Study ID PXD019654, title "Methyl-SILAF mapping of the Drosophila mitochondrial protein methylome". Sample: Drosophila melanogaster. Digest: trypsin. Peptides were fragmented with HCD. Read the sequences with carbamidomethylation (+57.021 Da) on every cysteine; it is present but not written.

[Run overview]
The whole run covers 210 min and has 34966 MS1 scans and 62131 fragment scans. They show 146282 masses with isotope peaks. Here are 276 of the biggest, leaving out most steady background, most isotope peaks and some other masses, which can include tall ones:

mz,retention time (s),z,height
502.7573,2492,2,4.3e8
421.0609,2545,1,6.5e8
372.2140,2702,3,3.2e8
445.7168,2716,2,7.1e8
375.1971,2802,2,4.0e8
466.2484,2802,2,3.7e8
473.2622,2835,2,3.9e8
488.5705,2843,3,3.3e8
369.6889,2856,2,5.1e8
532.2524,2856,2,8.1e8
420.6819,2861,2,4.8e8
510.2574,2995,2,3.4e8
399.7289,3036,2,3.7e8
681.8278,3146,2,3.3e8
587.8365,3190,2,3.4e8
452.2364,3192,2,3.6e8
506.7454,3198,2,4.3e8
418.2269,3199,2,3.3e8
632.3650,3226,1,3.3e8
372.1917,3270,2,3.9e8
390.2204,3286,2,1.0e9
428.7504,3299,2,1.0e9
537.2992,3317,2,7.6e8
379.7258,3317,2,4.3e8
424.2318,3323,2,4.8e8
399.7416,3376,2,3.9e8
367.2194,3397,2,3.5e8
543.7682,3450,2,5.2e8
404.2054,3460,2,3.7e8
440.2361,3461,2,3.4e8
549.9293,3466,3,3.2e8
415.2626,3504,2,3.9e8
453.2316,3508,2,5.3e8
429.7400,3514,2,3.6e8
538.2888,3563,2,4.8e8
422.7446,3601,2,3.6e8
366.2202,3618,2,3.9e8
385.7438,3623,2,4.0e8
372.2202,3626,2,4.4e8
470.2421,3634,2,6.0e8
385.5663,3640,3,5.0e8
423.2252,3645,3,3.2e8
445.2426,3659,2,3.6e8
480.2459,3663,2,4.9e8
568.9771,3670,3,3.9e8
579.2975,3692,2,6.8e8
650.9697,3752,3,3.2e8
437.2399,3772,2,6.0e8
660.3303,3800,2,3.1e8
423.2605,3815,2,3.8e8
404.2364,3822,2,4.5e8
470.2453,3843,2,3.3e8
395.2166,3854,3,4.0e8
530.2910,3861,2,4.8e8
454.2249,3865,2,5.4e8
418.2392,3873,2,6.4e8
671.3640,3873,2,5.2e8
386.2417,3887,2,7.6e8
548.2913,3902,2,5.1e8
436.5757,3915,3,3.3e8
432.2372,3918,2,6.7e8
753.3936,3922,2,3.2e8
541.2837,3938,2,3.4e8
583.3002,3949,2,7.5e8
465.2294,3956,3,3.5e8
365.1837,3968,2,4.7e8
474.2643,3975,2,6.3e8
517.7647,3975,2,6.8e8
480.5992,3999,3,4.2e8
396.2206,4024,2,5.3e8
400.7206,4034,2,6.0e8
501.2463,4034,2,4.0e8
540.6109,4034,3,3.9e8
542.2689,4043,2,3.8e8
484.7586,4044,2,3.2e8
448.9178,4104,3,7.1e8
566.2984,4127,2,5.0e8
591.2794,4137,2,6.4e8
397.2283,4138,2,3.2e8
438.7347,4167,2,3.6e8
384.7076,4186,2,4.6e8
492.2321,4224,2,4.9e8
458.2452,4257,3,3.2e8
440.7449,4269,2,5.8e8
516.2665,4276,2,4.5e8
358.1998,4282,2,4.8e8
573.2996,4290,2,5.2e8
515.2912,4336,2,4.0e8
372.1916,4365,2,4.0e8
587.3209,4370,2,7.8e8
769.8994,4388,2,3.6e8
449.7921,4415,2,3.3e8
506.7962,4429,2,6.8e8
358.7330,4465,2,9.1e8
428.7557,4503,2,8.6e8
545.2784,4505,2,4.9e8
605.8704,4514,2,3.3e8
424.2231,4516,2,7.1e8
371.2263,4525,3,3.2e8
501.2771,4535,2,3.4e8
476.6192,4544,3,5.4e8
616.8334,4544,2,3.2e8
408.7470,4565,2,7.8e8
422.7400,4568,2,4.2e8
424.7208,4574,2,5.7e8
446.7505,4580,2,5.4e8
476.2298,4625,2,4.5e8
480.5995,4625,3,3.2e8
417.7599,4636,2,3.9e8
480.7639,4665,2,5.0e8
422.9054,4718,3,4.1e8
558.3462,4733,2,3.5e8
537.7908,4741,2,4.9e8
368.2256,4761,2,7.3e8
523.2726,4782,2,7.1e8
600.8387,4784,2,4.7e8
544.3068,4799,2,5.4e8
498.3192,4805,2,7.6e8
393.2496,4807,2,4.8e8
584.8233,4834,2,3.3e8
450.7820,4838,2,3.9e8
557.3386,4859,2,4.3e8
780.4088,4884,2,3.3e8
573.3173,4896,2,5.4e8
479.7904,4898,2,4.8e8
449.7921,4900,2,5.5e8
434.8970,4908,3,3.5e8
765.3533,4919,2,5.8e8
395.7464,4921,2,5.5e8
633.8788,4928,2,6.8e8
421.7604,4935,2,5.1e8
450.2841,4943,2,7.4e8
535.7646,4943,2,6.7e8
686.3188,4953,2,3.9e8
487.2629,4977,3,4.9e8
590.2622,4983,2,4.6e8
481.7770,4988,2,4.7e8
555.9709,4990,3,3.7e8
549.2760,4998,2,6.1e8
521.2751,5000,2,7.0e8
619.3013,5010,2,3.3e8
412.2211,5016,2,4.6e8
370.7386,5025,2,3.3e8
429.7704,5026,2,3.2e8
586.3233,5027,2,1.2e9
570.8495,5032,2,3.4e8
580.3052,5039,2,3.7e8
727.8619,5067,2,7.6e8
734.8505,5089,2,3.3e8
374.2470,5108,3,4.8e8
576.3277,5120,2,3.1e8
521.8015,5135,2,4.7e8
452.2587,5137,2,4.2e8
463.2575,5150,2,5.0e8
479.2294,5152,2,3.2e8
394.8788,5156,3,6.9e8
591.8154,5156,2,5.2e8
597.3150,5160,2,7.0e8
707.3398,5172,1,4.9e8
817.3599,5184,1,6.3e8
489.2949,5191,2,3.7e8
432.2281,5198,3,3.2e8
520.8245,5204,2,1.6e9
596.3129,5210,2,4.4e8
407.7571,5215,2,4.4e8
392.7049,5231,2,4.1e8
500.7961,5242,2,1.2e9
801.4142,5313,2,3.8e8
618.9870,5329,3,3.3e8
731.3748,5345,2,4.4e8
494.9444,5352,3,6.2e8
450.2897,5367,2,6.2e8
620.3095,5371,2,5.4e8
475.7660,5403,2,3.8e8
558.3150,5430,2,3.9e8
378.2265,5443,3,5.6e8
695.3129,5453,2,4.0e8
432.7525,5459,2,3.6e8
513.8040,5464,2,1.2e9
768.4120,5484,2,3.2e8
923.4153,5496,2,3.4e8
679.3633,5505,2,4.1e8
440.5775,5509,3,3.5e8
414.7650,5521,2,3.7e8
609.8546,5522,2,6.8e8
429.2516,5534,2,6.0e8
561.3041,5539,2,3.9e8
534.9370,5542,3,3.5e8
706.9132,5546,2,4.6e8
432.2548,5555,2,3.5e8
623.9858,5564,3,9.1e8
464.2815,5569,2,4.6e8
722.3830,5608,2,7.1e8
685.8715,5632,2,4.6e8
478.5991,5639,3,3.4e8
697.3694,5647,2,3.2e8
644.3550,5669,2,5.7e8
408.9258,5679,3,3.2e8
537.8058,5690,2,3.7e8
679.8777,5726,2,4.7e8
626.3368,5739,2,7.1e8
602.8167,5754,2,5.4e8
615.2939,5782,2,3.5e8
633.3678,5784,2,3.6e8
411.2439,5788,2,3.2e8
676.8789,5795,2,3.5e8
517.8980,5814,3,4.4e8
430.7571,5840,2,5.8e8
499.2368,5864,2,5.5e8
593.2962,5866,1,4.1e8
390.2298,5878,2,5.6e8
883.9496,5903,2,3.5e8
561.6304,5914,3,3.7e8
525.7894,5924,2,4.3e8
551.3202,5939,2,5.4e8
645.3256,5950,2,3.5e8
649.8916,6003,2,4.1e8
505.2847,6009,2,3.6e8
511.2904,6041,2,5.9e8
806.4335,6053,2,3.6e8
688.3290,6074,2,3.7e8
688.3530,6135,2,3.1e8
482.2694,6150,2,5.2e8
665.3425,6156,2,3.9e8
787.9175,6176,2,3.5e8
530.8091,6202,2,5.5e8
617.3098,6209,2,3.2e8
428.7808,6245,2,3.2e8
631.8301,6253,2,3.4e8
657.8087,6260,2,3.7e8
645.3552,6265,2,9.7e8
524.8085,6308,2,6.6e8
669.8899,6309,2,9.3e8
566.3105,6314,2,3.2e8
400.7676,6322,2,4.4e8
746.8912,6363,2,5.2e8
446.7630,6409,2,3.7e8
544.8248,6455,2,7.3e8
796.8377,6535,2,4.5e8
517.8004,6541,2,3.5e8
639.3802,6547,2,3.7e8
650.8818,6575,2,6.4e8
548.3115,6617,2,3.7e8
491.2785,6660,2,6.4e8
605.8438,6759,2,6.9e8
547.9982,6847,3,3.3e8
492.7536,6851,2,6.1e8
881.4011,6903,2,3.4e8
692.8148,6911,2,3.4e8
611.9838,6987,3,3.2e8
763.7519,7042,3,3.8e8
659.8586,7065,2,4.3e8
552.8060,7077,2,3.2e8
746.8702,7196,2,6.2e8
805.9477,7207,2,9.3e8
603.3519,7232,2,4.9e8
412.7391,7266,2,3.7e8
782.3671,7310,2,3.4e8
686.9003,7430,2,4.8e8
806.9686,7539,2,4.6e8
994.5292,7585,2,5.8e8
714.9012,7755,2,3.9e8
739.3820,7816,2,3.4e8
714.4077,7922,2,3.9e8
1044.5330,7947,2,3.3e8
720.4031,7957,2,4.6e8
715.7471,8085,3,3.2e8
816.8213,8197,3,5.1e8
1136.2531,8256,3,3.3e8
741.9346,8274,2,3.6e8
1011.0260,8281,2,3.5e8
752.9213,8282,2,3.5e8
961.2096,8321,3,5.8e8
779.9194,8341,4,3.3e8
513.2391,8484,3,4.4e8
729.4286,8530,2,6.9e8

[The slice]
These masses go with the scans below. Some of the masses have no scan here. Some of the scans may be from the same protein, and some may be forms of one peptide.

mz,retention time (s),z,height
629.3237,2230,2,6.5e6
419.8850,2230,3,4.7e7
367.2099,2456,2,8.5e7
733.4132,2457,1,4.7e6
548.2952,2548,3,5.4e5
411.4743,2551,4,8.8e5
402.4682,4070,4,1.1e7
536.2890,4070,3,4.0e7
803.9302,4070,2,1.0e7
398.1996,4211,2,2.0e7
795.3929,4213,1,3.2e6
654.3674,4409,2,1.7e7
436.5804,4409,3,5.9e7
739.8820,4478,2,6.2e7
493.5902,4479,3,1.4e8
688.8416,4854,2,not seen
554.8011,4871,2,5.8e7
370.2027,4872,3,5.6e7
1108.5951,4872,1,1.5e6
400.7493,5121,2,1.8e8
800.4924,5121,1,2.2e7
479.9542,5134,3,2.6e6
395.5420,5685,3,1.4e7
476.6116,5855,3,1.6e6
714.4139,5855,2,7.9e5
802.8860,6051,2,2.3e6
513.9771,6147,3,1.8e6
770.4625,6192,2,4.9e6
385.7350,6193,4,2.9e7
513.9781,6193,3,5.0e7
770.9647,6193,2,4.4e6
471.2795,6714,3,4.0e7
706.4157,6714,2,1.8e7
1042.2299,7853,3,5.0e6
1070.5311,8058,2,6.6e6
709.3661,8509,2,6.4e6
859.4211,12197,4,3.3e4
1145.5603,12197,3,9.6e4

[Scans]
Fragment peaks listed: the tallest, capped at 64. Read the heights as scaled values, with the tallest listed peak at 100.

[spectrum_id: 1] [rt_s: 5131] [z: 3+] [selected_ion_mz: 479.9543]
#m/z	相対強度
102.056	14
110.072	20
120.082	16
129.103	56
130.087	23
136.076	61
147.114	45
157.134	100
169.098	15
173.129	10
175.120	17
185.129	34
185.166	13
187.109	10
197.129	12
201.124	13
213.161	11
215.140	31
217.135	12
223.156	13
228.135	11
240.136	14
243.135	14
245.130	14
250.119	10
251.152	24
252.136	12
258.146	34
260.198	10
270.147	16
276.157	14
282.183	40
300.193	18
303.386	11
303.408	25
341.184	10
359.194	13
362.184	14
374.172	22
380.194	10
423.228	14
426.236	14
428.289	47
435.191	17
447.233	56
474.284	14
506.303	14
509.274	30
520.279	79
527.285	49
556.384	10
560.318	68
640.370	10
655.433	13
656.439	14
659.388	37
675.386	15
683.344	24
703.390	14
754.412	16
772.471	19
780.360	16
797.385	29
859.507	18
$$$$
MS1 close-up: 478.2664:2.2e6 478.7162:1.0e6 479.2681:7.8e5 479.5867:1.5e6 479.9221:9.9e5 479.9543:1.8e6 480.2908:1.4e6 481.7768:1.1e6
Peptide call: ALELNNNLKPAIK
Probability correct: 99%
Source protein: fumarate hydratase (Fum1, Q8SXM1)
Peak assignments:
102.056	imm. E
129.103	y1-H2O
130.087	y1-NH3
147.114	y1
157.134	a2
185.129	b2
260.198	y2
282.183	int PAI
428.289	y4
474.284	p-NH3³⁺
506.303	y9²⁺
556.384	y5

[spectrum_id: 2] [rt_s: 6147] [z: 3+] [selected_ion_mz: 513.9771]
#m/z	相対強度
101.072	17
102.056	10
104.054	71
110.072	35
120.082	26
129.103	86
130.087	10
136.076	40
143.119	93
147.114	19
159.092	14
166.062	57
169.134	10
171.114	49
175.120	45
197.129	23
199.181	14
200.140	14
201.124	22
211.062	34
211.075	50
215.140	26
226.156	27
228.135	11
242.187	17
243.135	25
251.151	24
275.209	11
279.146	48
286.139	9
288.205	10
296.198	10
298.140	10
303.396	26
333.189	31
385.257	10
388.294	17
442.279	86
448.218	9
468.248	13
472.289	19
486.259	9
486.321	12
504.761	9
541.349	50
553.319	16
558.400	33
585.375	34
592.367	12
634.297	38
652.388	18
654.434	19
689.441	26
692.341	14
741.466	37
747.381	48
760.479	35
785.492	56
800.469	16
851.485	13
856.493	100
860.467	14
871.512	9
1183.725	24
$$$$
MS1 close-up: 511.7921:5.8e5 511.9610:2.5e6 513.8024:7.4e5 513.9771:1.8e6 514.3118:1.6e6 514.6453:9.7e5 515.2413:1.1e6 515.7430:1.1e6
Peptide call: MPKPVVQAMGILKK
Probability correct: 99%
Source protein: fumarate hydratase (Fum1, Q8SXM1)
Peak assignments:
101.072	imm. Q
104.054	imm. M
129.103	y1-H2O
130.087	y1-NH3
147.114	y1
275.209	y2
388.294	y3
553.319	b5
558.400	y5
592.367	y11²⁺
652.388	b6
689.441	y6
760.479	y7
851.485	b8
871.512	y8-NH3
1183.725	y11
Likely co-fragmented peptide: LESILSPIR [z=2] - y1 175.120, b2 243.135, y2 288.205, y3 385.257, y4 472.289, y5 585.375, y7 785.492

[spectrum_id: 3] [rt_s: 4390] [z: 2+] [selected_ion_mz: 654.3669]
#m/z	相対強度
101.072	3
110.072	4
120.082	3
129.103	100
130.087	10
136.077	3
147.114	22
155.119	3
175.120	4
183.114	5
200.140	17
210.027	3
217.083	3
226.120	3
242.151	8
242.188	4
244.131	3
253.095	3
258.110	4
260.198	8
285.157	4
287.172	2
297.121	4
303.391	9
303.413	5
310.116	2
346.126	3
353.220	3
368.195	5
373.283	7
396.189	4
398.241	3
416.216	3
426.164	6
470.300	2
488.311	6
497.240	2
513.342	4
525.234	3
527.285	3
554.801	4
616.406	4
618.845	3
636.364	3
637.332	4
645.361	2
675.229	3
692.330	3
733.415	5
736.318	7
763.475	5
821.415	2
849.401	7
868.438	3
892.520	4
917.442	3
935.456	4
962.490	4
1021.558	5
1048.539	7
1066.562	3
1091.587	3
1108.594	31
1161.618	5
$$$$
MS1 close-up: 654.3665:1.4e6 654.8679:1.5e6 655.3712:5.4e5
Peptide call: AKSEEFKDIIK
Probability correct: 99%
Source protein: fumarate hydratase (Fum1, Q8SXM1)
Peak assignments:
120.082	imm. F
129.103	y1-H2O
130.087	y1-NH3
147.114	y1
183.114	b2-NH3
200.140	b2
242.188	y2-H2O
260.198	y2
287.172	b3
346.126	int SEE
373.283	y3
416.216	b4
470.300	y4-H2O
488.311	y4
554.801	y9²⁺
616.406	y5
618.845	y10²⁺
645.361	p-H2O²⁺
692.330	b6
763.475	y6
892.520	y7
917.442	b8-H2O
935.456	b8
1021.558	y8
1048.539	b9
1108.594	y9
1161.618	b10

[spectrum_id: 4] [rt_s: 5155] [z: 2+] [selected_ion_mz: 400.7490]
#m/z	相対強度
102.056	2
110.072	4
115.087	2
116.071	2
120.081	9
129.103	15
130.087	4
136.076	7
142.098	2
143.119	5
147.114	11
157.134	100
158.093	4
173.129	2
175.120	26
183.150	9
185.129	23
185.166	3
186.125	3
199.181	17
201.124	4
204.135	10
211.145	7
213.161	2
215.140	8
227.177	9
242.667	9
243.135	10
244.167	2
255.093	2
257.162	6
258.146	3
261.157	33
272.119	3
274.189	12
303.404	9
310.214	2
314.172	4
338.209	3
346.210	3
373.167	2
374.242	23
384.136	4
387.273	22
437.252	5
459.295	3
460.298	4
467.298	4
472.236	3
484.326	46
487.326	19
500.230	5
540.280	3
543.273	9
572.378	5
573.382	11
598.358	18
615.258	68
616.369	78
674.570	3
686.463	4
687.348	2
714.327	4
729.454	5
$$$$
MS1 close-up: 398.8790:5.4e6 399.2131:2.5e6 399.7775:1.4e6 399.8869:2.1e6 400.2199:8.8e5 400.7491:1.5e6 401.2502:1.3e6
Peptide call: AIELLGGK
Probability correct: 99%
Source protein: fumarate hydratase (Fum1, Q8SXM1)
Peak assignments:
102.056	imm. E
129.103	y1-H2O
130.087	y1-NH3
147.114	y1
157.134	a2
185.129	b2
186.125	y2-H2O
199.181	int LL-CO
204.135	y2
215.140	int IE-CO
227.177	int LL
243.135	int IE
244.167	y5²⁺
261.157	y3
314.172	b3
374.242	y4
487.326	y5
598.358	y6-H2O
616.369	y6
729.454	y7

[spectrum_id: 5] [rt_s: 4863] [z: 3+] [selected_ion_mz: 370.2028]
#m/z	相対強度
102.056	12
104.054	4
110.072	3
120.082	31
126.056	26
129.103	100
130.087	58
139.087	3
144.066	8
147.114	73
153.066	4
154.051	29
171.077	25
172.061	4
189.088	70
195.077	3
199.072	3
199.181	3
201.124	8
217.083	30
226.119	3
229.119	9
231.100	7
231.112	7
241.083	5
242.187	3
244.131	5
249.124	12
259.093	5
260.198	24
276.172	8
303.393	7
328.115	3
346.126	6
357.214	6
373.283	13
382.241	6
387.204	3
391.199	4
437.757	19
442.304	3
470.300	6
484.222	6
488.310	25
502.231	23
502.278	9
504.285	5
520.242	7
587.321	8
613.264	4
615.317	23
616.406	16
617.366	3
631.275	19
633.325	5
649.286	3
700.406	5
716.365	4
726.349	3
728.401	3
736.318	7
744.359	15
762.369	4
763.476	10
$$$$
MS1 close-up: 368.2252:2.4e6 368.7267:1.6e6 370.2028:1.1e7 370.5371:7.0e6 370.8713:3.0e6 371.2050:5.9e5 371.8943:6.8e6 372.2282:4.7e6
Against scan 3, the neutral mass is about 199.13 Da lighter. Recurring here: that scan's y1, y2, y3, y4, y5 and y6. Shifted by that mass: scan 3's b4 to 217.083 (b2 here), b8 to 736.318 (b6 here).
Peptide call: SEEFKDIIK
Probability correct: 99%
Source protein: fumarate hydratase (Fum1, Q8SXM1)
Peak assignments:
102.056	imm. E
120.082	imm. F
129.103	y1-H2O
130.087	y1-NH3
147.114	y1
189.088	a2
199.072	b2-H2O
201.124	int DI-CO
217.083	b2
229.119	int DI
231.100	int EE-CO
241.083	int EE-H2O
242.187	y2-H2O
244.131	int KD
259.093	int EE
260.198	y2
276.172	int FK
328.115	b3-H2O
346.126	b3
357.214	int KDI
373.283	y3
382.241	y6²⁺
391.199	int FKD
437.757	y7-H2O²⁺
470.300	y4-H2O
488.310	y4
502.278	y8-H2O²⁺
504.285	int FKDI
520.242	int EFKD
616.406	y5
736.318	b6
763.476	y6

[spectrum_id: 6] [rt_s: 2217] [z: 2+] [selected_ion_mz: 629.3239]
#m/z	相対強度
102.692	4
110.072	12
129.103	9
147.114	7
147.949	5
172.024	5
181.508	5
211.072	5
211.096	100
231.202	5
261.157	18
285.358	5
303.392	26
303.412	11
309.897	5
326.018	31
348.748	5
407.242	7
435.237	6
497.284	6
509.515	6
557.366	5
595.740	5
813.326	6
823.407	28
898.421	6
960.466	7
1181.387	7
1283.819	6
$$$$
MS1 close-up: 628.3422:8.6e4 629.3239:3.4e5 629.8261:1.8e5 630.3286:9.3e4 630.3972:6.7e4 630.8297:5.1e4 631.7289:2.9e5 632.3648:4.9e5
Peptide call: TPVHPNDHVNK
Probability correct: 99%
Source protein: fumarate hydratase (Fum1, Q8SXM1)
Peak assignments:
110.072	imm. H
129.103	y1-H2O
147.114	y1
261.157	y2
407.242	a4
435.237	b4
497.284	y4
823.407	y7
898.421	b8
960.466	y8

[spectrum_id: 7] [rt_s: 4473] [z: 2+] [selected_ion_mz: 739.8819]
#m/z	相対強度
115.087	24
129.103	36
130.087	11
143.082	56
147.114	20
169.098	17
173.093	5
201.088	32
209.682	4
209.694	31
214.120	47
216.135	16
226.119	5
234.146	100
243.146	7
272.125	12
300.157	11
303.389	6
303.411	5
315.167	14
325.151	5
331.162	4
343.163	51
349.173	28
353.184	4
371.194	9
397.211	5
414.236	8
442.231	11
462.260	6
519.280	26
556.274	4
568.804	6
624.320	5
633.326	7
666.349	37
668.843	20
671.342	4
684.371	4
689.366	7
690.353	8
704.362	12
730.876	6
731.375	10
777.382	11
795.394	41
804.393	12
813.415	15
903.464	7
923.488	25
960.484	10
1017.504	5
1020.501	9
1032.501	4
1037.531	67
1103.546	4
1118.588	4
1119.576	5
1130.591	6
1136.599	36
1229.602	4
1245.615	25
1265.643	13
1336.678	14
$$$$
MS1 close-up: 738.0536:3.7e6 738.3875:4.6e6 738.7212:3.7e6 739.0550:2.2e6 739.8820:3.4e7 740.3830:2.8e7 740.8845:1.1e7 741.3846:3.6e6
Peptide call: AAAEVNKEFGLDSK
Probability correct: 99%
Source protein: fumarate hydratase (Fum1, Q8SXM1)
Peak assignments:
115.087	a2
129.103	y1-H2O
130.087	y1-NH3
143.082	b2
147.114	y1
173.093	int AE-CO
201.088	int AE
214.120	b3
216.135	y2-H2O
234.146	y2
243.146	int NK
272.125	int AAE
300.157	int AEV
315.167	a4
325.151	b4-H2O
331.162	y3-H2O
343.163	b4
349.173	y3
371.194	int AAEV
414.236	a5
442.231	b5
462.260	y4
519.280	y5
556.274	b6
568.804	y10²⁺
624.320	y11-H2O²⁺
633.326	y11²⁺
666.349	y6
668.843	y12²⁺
684.371	b7
704.362	y13²⁺
730.876	p-H2O²⁺
731.375	p-NH3²⁺
777.382	y7-H2O
795.394	y7
813.415	b8
923.488	y8
960.484	b9
1017.504	b10
1020.501	y9-NH3
1037.531	y9
1118.588	y10-H2O
1119.576	y10-NH3
1130.591	b11
1136.599	y10
1245.615	b12
1265.643	y11
1336.678	y12

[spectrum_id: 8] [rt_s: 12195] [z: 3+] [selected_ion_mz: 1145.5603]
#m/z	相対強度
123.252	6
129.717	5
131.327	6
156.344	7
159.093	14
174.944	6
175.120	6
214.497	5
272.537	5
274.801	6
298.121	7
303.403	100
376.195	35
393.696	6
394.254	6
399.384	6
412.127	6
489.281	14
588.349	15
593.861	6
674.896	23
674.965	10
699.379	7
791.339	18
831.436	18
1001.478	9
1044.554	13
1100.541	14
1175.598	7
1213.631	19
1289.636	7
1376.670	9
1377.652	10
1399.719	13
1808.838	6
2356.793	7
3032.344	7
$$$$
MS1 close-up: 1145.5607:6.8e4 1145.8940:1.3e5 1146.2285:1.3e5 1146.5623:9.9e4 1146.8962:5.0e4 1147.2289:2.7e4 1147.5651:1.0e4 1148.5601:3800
Peptide call: LYDDHFPLVIWQTGSGTQSNMNVNEVISNR
Probability correct: 90%
Source protein: fumarate hydratase (Fum1, Q8SXM1)
Peak assignments:
159.093	imm. W
175.120	y1
376.195	y3
489.281	y4
588.349	y5
699.379	y6-H2O
791.339	b6
831.436	y7
1001.478	b8
1044.554	y9
1100.541	b9
1175.598	y10
1213.631	b10
1289.636	y11
1376.670	y12
1399.719	b11

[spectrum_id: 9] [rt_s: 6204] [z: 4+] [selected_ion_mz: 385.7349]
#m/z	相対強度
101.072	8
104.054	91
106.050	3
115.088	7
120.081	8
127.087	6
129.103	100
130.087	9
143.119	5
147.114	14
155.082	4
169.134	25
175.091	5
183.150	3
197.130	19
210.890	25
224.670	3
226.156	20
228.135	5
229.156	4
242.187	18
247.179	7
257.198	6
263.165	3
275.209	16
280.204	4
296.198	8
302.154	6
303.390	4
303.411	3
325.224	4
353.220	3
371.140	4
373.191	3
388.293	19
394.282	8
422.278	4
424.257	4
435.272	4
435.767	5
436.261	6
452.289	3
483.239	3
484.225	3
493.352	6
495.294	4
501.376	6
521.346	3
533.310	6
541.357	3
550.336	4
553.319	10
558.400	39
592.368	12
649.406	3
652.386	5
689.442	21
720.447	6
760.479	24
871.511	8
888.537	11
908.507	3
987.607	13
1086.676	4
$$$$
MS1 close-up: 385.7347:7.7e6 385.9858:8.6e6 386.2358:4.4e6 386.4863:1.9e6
The same neutral mass as scan 2, at another charge. Recurring here: that scan's b6, y1, y2, y3, y5, y6, y7 and y11²⁺.
Peptide call: MPKPVVQAMGILKK
Probability correct: 99%
Source protein: fumarate hydratase (Fum1, Q8SXM1)
Peak assignments:
101.072	imm. Q
104.054	imm. M
129.103	y1-H2O
130.087	y1-NH3
147.114	y1
169.134	int PV-CO
197.130	int PV
226.156	int PK
228.135	int VQ
242.187	int LK
257.198	y2-H2O
275.209	y2
296.198	int PVV
302.154	int MGI
325.224	int KPV
373.191	int AMGI
388.293	y3
422.278	int PKPV
424.257	int PVVQ
436.261	y8-NH3²⁺
495.294	int PVVQA
501.376	y4
521.346	int PKPVV
553.319	b5
558.400	y5
592.368	y11²⁺
649.406	int PKPVVQ
652.386	b6
689.442	y6
760.479	y7
871.511	y8-NH3
888.537	y8
987.607	y9
1086.676	y10

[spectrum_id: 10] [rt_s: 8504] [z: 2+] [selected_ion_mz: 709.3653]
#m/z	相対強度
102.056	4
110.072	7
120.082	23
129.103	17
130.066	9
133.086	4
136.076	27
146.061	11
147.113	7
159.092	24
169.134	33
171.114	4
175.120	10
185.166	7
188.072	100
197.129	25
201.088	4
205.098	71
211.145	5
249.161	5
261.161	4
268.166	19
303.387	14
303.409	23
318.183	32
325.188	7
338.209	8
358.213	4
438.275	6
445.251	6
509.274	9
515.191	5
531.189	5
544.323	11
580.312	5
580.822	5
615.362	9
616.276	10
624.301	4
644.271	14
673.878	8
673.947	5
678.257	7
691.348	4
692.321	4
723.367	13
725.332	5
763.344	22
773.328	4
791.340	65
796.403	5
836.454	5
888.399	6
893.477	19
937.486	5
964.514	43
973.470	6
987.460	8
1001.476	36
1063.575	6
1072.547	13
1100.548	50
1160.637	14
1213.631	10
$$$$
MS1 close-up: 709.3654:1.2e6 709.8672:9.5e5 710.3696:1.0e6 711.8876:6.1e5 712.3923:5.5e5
Compared with scan 8, the neutral mass is about 2016.94 Da lighter. Shared peaks include that scan's b6, b8, b9 and b10.
Peptide call: LYDDHFPLVIW
Probability correct: 99%
Source protein: fumarate hydratase (Fum1, Q8SXM1)
Peak assignments:
110.072	imm. H
120.082	imm. F
136.076	imm. Y
159.092	imm. W
205.098	y1
249.161	a2
318.183	y2
358.213	int FPL
515.191	int DDHF
531.189	int YDDH
616.276	a5
644.271	b5
763.344	a6
773.328	b6-H2O
791.340	b6
888.399	b7
1001.476	b8
1072.547	a9
1100.548	b9
1213.631	b10

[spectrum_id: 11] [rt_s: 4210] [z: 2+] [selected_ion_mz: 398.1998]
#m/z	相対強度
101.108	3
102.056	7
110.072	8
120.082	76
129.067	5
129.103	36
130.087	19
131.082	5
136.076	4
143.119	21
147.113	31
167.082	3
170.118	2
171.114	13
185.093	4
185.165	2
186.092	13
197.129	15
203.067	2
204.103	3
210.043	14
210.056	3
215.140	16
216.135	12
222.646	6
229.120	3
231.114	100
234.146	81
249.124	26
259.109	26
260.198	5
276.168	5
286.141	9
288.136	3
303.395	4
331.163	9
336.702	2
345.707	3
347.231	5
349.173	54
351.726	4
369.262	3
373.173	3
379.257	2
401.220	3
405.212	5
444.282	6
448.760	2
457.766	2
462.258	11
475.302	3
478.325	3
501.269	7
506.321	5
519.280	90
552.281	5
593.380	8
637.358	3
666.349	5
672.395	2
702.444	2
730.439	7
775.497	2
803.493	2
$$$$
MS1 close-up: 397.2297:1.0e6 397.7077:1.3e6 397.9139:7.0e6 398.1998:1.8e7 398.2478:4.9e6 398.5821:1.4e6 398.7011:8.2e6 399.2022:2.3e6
Against scan 7, the neutral mass is about 683.36 Da lighter. Recurring here: scan 7's y1, y2, y3, y4, y5 and y6.
Peptide call: EFGLDSK
Probability correct: 99%
Source protein: fumarate hydratase (Fum1, Q8SXM1)
Peak assignments:
101.108	imm. K
102.056	a1
120.082	imm. F
129.103	y1-H2O
130.087	y1-NH3
143.119	int GL-CO
147.113	y1
171.114	int GL
203.067	int DS
216.135	y2-H2O
229.120	int LD
234.146	y2
249.124	a2
259.109	b2-H2O
286.141	int GLD
331.163	y3-H2O
349.173	y3
373.173	int GLDS
462.258	y4
501.269	y5-H2O
519.280	y5
666.349	y6

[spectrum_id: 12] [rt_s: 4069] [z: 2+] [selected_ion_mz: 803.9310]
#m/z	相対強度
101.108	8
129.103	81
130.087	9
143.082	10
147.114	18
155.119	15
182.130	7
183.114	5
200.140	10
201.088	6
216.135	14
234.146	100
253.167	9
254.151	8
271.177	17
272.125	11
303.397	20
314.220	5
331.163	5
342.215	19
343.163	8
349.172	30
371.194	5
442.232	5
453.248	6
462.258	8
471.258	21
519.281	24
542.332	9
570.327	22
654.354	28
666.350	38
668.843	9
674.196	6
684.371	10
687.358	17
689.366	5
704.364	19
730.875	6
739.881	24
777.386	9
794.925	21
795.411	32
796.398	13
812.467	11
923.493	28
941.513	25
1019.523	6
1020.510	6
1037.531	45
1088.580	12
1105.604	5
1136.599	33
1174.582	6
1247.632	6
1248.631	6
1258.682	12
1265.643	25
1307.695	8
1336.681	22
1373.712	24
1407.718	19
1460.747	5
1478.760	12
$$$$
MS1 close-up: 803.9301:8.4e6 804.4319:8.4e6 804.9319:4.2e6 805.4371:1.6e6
Relative to scan 7, this peptide measures about 128.10 Da heavier. Recurring here: that scan's y6, y8, y9, y10, y11, y12, y12²⁺ and y13²⁺. Shifted by that mass: scan 7's b2 to 271.177 (b3 here), b3 to 342.215 (b4 here), b4 to 471.258 (b5 here), b5 to 570.327 (b6 here), b6 to 684.371 (b7 here).
Peptide call: KAAAEVNKEFGLDSK
Probability correct: 99%
Source protein: fumarate hydratase (Fum1, Q8SXM1)
Peak assignments:
101.108	a1
129.103	y1-H2O
130.087	y1-NH3
143.082	int AA
147.114	y1
182.130	b2-H2O
183.114	b2-NH3
200.140	b2
201.088	int AE
216.135	y2-H2O
234.146	y2
253.167	b3-H2O
254.151	b3-NH3
271.177	b3
272.125	int AAE
314.220	a4
331.163	y3-H2O
342.215	b4
343.163	int EVN
349.172	y3
371.194	int AAEV
453.248	b5-H2O
462.258	y4
471.258	b5
519.281	y5
542.332	a6
570.327	b6
666.350	y6
668.843	y12²⁺
684.371	b7
687.358	b13²⁺
704.364	y13²⁺
730.875	b14²⁺
739.881	y14²⁺
777.386	y7-H2O
794.925	p-H2O²⁺
795.411	p-NH3²⁺
812.467	b8
923.493	y8
941.513	b9
1019.523	y9-H2O
1020.510	y9-NH3
1037.531	y9
1088.580	b10
1136.599	y10
1247.632	y11-H2O
1248.631	y11-H2O M+1
1258.682	b12
1265.643	y11
1336.681	y12
1373.712	b13
1407.718	y13
1460.747	b14
1478.760	y14

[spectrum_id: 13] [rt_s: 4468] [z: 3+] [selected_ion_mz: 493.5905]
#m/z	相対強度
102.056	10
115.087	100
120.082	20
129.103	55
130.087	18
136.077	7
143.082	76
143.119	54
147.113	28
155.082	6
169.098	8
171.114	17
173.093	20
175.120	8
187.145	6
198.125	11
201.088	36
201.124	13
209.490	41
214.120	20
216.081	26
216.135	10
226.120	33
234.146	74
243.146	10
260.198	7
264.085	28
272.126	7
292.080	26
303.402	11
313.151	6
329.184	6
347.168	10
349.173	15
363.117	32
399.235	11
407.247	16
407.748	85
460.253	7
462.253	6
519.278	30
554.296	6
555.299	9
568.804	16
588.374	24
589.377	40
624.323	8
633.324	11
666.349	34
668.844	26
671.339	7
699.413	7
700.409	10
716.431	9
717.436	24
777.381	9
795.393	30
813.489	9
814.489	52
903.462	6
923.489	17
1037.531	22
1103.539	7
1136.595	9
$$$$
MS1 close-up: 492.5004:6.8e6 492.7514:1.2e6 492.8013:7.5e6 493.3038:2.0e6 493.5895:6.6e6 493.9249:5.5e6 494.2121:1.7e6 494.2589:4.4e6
Same neutral mass as scan 7, in a different charge state and at about the same time. The peaks in common include scan 7's y6, y7, y8, y9, y10, y10²⁺, y11²⁺ and y12²⁺.
Peptide call: AAAEVNKEFGLDSK
Probability correct: 99%
Source protein: fumarate hydratase (Fum1, Q8SXM1)
Peak assignments:
102.056	imm. E
115.087	a2
120.082	imm. F
129.103	y1-H2O
130.087	y1-NH3
143.082	b2
143.119	int GL-CO
147.113	y1
171.114	int GL
173.093	int AE-CO
201.088	int AE
214.120	b3
216.135	y2-H2O
234.146	y2
243.146	int NK
272.126	int AAE
349.173	y3
519.278	y5
568.804	y10²⁺
624.323	y11-H2O²⁺
633.324	y11²⁺
666.349	y6
668.844	y12²⁺
777.381	y7-H2O
795.393	y7
923.489	y8
1037.531	y9
1136.595	y10

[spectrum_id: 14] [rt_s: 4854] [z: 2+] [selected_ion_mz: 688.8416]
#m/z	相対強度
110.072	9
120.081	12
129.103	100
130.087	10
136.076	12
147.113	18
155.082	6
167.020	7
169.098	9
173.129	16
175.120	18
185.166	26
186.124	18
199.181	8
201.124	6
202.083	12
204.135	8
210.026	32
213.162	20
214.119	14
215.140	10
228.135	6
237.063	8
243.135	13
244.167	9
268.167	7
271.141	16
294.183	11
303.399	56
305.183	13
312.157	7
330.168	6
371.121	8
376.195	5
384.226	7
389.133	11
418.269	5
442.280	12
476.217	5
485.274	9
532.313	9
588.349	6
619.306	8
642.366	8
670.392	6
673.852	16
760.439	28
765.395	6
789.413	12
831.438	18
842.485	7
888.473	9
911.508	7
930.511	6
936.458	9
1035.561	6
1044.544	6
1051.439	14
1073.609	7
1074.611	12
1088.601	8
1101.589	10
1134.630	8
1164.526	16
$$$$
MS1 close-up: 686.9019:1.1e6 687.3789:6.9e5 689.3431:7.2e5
Against scan 8, the neutral mass is about 2057.99 Da lighter. The peaks in common include that scan's y1, y3, y5, y7 and y9.
Peptide call: SNMNVNEVISNR
Probability correct: 90%
Source protein: fumarate hydratase (Fum1, Q8SXM1)
Peak assignments:
175.120	y1
202.083	b2
376.195	y3
588.349	y5
831.438	y7
930.511	y8
1044.544	y9

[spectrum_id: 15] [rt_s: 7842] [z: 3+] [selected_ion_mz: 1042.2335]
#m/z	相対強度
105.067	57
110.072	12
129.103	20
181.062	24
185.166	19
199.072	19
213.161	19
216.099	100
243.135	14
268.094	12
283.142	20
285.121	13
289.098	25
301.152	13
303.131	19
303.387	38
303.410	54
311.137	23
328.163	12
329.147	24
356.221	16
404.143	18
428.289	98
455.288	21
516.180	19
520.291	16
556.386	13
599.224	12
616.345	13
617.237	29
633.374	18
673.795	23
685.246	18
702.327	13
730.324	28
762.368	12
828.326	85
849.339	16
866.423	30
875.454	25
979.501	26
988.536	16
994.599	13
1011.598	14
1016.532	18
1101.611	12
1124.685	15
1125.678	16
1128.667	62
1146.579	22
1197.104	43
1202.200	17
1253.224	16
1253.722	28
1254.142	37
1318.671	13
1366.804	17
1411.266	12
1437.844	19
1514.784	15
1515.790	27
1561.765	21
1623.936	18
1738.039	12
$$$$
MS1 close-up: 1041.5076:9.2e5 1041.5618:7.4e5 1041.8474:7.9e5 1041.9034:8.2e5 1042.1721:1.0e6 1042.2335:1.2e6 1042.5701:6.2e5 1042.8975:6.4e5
Peptide call: SQSSNDTFPTAIHISVALELNNNLKPAIK isolated at M+2
Probability correct: 90%
Source protein: fumarate hydratase (Fum1, Q8SXM1)
Peak assignments:
110.072	imm. H
129.103	y1-H2O
199.072	b2-NH3
216.099	b2
285.121	b3-H2O
303.131	b3
356.221	int LEL
404.143	int SSND
428.289	y4
520.291	int PTAIH
556.386	y5
633.374	int PTAIHI
849.339	b8-H2O
1011.598	y9
1124.685	y10
1128.667	y21²⁺
1202.200	y22²⁺
1253.722	y11
1366.804	y12
1437.844	y13
1623.936	y15

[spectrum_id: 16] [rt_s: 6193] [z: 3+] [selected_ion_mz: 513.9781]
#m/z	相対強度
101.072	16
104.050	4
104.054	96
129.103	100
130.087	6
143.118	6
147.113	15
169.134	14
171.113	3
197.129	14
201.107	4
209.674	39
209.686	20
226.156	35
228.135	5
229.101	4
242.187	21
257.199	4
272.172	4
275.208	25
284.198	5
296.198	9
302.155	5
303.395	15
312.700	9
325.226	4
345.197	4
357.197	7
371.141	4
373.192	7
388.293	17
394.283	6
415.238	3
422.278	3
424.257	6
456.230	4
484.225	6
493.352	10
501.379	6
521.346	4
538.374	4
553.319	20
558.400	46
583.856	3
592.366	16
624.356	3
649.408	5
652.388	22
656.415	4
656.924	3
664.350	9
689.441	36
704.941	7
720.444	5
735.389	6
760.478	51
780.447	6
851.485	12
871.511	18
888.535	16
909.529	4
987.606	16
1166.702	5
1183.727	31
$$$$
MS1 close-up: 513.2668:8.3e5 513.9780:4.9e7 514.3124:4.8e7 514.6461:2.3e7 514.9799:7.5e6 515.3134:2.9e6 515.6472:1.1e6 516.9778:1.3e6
The same neutral mass as scan 9, in a different charge state and at about the same time. Recurring here: that scan's y3, y4, y5, y6, y7, y8, y9 and y11²⁺.
Peptide call: MPKPVVQAMGILKK
Probability correct: 99%
Source protein: fumarate hydratase (Fum1, Q8SXM1)
Peak assignments:
101.072	imm. Q
104.054	imm. M
129.103	y1-H2O
130.087	y1-NH3
143.118	int GI-CO
147.113	y1
169.134	int PV-CO
171.113	int GI
197.129	int PV
201.107	a2
226.156	int PK
228.135	int VQ
229.101	b2
242.187	int LK
257.199	y2-H2O
275.208	y2
284.198	int GIL
296.198	int PVV
302.155	int MGI
325.226	int KPV
357.197	b3
373.192	int AMGI
388.293	y3
415.238	int MGIL
422.278	int PKPV
424.257	int PVVQ
501.379	y4
521.346	int PKPVV
553.319	b5
558.400	y5
583.856	y11-NH3²⁺
592.366	y11²⁺
624.356	b12-H2O²⁺
649.408	int PKPVVQ
652.388	b6
656.415	y12²⁺
689.441	y6
704.941	y13²⁺
760.478	y7
780.447	b7
851.485	b8
871.511	y8-NH3
888.535	y8
987.606	y9
1166.702	y11-NH3
1183.727	y11

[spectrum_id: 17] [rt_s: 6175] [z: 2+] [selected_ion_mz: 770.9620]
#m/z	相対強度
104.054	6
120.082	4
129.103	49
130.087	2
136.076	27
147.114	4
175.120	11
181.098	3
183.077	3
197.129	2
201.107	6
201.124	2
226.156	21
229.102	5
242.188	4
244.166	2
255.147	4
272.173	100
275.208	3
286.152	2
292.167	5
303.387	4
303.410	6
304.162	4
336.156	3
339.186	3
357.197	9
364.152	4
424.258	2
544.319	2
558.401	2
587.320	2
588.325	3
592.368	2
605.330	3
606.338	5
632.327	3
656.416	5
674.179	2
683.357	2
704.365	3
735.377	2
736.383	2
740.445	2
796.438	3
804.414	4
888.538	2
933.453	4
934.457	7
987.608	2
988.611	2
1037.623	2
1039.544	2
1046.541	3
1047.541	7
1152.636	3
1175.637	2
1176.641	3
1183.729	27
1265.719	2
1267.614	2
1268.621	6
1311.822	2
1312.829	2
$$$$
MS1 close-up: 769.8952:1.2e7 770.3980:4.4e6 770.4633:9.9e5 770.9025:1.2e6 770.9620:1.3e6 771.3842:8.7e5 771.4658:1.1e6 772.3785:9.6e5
Peptide call: MPKPVVQAMGILKK isolated at M+1
Probability correct: 99%
Source protein: fumarate hydratase (Fum1, Q8SXM1)
Peak assignments:
104.054	imm. M
129.103	y1-H2O
130.087	y1-NH3
147.114	y1
201.107	a2
229.102	b2
275.208	y2
339.186	b3-H2O
357.197	b3
424.258	int PVVQ
558.401	y5
592.368	y11²⁺
656.416	y12²⁺
888.538	y8
987.608	y9
988.611	y9 M+1
1039.544	b10
1152.636	b11
1183.729	y11
1265.719	b12
1311.822	y12
1312.829	y12 M+1

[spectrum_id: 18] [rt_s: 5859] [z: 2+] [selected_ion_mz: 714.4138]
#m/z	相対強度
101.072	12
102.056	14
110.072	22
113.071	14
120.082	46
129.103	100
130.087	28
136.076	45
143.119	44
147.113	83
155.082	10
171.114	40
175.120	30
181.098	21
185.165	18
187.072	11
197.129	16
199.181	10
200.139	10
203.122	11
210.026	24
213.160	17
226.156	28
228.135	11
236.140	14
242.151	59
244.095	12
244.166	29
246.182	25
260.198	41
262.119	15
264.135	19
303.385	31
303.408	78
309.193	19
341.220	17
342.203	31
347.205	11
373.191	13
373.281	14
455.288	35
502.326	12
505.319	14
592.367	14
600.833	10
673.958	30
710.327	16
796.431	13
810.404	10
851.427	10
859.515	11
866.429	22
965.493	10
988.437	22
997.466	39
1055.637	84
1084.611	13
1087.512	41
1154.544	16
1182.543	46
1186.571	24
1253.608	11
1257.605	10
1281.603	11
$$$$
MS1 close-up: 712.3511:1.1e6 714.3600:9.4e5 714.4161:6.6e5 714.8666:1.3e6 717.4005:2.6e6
Peptide call: M[+15.9949]PKPVVQAMGILK
Probability correct: 99%
Source protein: fumarate hydratase (Fum1, Q8SXM1)
Peak assignments:
101.072	imm. Q
129.103	y1-H2O
130.087	y1-NH3
147.113	y1
181.098	b2-CH4SO
260.198	y2
309.193	b3-CH4SO
373.191	b3
373.281	y3
505.319	b5-CH4SO
592.367	y11²⁺
859.515	y8
1055.637	y10

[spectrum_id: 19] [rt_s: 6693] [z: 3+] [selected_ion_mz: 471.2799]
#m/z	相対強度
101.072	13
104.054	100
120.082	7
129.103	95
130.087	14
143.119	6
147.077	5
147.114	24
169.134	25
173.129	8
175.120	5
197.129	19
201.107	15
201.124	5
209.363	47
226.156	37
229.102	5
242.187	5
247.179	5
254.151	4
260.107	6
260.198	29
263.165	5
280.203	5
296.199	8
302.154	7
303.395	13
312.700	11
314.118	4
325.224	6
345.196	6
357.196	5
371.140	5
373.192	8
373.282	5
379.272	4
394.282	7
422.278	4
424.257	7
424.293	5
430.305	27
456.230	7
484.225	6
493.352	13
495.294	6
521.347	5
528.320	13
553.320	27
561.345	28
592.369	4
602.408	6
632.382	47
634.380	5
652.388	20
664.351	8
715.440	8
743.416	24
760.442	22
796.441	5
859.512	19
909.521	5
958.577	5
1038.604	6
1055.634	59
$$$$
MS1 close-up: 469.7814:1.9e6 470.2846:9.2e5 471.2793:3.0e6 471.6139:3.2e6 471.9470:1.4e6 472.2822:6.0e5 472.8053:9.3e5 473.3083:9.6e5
Compared with scan 18, the neutral mass is about 16.00 Da lighter. Shared peaks include scan 18's y1, y2, y3, y8, y10 and y11²⁺. Moved by the same mass: scan 18's b3 to 357.196.
Peptide call: MPKPVVQAMGILK
Probability correct: 99%
Source protein: fumarate hydratase (Fum1, Q8SXM1)
Peak assignments:
101.072	imm. Q
104.054	imm. M
129.103	y1-H2O
130.087	y1-NH3
147.114	y1
169.134	int PV-CO
197.129	int PV
201.107	a2
226.156	int PK
229.102	b2
242.187	y2-H2O
260.107	int AMG
260.198	y2
296.199	int PVV
302.154	int MGI
325.224	int KPV
357.196	b3
373.192	int AMGI
373.282	y3
422.278	int PKPV
424.257	int PVVQ
424.293	int KPVV
430.305	y4
495.294	int PVVQA
521.347	int PKPVV
528.320	y10²⁺
553.320	b5
561.345	y5
592.369	y11²⁺
632.382	y6
634.380	b6-H2O
652.388	b6
743.416	y7-NH3
760.442	y7
859.512	y8
958.577	y9
1038.604	y10-NH3
1055.634	y10

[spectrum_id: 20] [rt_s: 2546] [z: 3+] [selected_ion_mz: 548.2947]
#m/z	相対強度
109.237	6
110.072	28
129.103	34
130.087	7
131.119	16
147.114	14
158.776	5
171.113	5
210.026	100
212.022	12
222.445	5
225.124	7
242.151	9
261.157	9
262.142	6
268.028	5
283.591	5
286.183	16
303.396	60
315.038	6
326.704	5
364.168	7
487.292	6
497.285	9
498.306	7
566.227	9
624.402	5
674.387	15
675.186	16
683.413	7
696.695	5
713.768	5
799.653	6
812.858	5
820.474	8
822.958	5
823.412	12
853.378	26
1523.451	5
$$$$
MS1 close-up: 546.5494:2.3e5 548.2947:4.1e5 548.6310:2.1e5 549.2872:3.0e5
Relative to scan 6, this peptide measures about 385.23 Da heavier. Recurring here: scan 6's y1, y2, y4 and y7. Shifted by that mass: scan 6's b4 to 820.474 (b8 here).
Peptide call: LGSKTPVHPNDHVNK
Probability correct: 99%
Source protein: fumarate hydratase (Fum1, Q8SXM1)
Peak assignments:
110.072	imm. H
129.103	y1-H2O
130.087	y1-NH3
147.114	y1
171.113	b2
261.157	y2
487.292	b5
497.285	y4
683.413	b7
820.474	b8
823.412	y7

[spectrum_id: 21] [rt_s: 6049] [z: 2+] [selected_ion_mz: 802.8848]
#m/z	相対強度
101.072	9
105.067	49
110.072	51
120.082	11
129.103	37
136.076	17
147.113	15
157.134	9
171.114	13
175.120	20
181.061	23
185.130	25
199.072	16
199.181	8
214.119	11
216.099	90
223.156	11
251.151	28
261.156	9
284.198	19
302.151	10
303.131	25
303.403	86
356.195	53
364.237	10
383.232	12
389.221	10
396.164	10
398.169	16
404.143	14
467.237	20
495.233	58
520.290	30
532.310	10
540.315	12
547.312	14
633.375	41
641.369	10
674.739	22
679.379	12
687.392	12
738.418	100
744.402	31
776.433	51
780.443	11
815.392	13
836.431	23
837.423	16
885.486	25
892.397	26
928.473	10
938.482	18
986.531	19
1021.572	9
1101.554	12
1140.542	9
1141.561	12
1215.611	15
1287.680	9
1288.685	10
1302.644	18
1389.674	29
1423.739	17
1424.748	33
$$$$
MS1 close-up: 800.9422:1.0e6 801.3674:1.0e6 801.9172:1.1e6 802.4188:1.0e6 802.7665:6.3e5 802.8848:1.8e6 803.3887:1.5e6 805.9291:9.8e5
Peptide call: SQSSNDTFPTAIHIS
Probability correct: 99%
Source protein: fumarate hydratase (Fum1, Q8SXM1)
Peak assignments:
101.072	imm. Q
110.072	imm. H
120.082	imm. F
199.072	b2-NH3
216.099	b2
303.131	b3
356.195	y3
364.237	int IHI
383.232	int PTAI
404.143	int SSND
520.290	int PTAIH
540.315	y5
633.375	int PTAIHI
641.369	y6
738.418	y7
885.486	y8
986.531	y9
1101.554	y10
1215.611	y11
1302.644	y12
1389.674	y13

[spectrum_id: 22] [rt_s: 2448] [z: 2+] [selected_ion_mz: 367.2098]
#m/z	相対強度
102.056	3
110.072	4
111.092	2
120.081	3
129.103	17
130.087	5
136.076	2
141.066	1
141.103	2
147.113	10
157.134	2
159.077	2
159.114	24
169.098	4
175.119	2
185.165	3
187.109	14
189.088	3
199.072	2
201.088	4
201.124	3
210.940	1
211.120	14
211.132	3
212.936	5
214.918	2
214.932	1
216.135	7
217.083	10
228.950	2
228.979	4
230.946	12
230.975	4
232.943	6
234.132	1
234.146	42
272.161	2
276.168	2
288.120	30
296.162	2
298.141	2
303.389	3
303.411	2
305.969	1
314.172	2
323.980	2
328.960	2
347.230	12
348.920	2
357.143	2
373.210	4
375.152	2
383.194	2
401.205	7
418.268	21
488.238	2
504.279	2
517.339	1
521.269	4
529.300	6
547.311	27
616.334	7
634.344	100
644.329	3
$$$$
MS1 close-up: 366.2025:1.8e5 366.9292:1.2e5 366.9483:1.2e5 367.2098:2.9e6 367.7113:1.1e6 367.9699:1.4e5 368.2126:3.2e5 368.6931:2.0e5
Peptide call: VSEAISK
Probability correct: 99%
Source protein: fumarate hydratase (Fum1, Q8SXM1)
Peak assignments:
102.056	imm. E
129.103	y1-H2O
130.087	y1-NH3
147.113	y1
159.114	a2
169.098	b2-H2O
187.109	b2
189.088	int SE-CO
199.072	int SE-H2O
201.088	int EA
201.124	y4-NH3²⁺
216.135	y2-H2O
217.083	int SE
234.146	y2
272.161	int AIS
288.120	int SEA
296.162	int EAI-H2O
298.141	b3-H2O
314.172	int EAI
347.230	y3
401.205	int SEAI
418.268	y4
529.300	y5-H2O
547.311	y5
616.334	y6-H2O
634.344	y6

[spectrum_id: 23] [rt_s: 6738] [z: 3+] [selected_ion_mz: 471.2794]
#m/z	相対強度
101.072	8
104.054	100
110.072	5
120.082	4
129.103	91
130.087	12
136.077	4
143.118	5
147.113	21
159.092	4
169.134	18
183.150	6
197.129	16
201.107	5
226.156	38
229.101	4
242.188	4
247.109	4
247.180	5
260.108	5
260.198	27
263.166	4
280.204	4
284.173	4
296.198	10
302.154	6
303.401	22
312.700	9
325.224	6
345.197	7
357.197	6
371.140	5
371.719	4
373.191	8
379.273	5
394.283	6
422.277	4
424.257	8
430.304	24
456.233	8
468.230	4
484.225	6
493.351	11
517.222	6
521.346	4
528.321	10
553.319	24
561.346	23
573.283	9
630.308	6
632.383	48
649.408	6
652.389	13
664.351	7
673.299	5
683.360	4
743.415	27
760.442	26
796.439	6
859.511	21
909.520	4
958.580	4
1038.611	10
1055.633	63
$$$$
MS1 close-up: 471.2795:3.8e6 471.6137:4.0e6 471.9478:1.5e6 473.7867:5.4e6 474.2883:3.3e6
The same precursor as scan 19. The peaks in common include scan 19's y4, y5, y6, y7, y8, y9, y10 and y10²⁺.
Peptide call: MPKPVVQAMGILK
Probability correct: 99%
Source protein: fumarate hydratase (Fum1, Q8SXM1)
Peak assignments:
101.072	imm. Q
104.054	imm. M
129.103	y1-H2O
130.087	y1-NH3
147.113	y1
169.134	int PV-CO
197.129	int PV
201.107	a2
226.156	int PK
229.101	b2
242.188	y2-H2O
260.108	int AMG
260.198	y2
296.198	int PVV
302.154	int MGI
325.224	int KPV
357.197	b3
373.191	int AMGI
422.277	int PKPV
424.257	int PVVQ
430.304	y4
521.346	int PKPVV
528.321	y10²⁺
553.319	b5
561.346	y5
632.383	y6
649.408	int PKPVVQ
652.389	b6
743.415	y7-NH3
760.442	y7
859.511	y8
958.580	y9
1038.611	y10-NH3
1055.633	y10

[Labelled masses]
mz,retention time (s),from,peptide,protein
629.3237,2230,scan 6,TPVHPNDHVNK,Fum1
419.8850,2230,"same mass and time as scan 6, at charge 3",TPVHPNDHVNK,Fum1
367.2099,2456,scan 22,VSEAISK,Fum1
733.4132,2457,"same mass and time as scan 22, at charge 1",VSEAISK,Fum1
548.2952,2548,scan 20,LGSKTPVHPNDHVNK,Fum1
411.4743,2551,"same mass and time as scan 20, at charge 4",LGSKTPVHPNDHVNK,Fum1
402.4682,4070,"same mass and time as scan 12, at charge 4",KAAAEVNKEFGLDSK,Fum1
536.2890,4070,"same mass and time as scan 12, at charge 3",KAAAEVNKEFGLDSK,Fum1
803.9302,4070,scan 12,KAAAEVNKEFGLDSK,Fum1
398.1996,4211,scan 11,EFGLDSK,Fum1
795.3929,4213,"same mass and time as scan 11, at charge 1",EFGLDSK,Fum1
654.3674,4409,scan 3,AKSEEFKDIIK,Fum1
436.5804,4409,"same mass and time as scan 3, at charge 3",AKSEEFKDIIK,Fum1
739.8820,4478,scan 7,AAAEVNKEFGLDSK,Fum1
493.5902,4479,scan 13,AAAEVNKEFGLDSK,Fum1
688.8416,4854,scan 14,SNMNVNEVISNR,Fum1
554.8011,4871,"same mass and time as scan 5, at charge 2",SEEFKDIIK,Fum1
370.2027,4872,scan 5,SEEFKDIIK,Fum1
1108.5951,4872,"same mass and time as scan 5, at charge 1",SEEFKDIIK,Fum1
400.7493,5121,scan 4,AIELLGGK,Fum1
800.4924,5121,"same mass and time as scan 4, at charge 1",AIELLGGK,Fum1
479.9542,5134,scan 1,ALELNNNLKPAIK,Fum1
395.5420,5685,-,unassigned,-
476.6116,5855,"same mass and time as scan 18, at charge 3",M[+15.9949]PKPVVQAMGILK,Fum1
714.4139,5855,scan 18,M[+15.9949]PKPVVQAMGILK,Fum1
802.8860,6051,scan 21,SQSSNDTFPTAIHIS,Fum1
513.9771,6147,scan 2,MPKPVVQAMGILKK,Fum1
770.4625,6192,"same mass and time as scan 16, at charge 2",MPKPVVQAMGILKK,Fum1
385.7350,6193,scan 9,MPKPVVQAMGILKK,Fum1
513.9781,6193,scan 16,MPKPVVQAMGILKK,Fum1
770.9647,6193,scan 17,MPKPVVQAMGILKK isolated at M+1,Fum1
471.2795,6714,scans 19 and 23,MPKPVVQAMGILK,Fum1
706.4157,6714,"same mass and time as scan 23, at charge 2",MPKPVVQAMGILK,Fum1
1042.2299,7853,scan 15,SQSSNDTFPTAIHISVALELNNNLKPAIK isolated at M+2,Fum1
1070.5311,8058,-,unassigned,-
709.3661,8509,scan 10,LYDDHFPLVIW,Fum1
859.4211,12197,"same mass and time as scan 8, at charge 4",LYDDHFPLVIWQTGSGTQSNMNVNEVISNR,Fum1
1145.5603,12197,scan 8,LYDDHFPLVIWQTGSGTQSNMNVNEVISNR,Fum1

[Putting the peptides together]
- Scans 1, 2, 3, 4, 5, 6, 7, 8, 9, 10, 11, 12, 13, 14, 15, 16, 17, 18, 19, 20, 21, 22 and 23: 17 peptides of fumarate hydratase (Fum1, Q8SXM1). These scans cover residues 72-106, 116-197 and 205-215 of its 495 residues.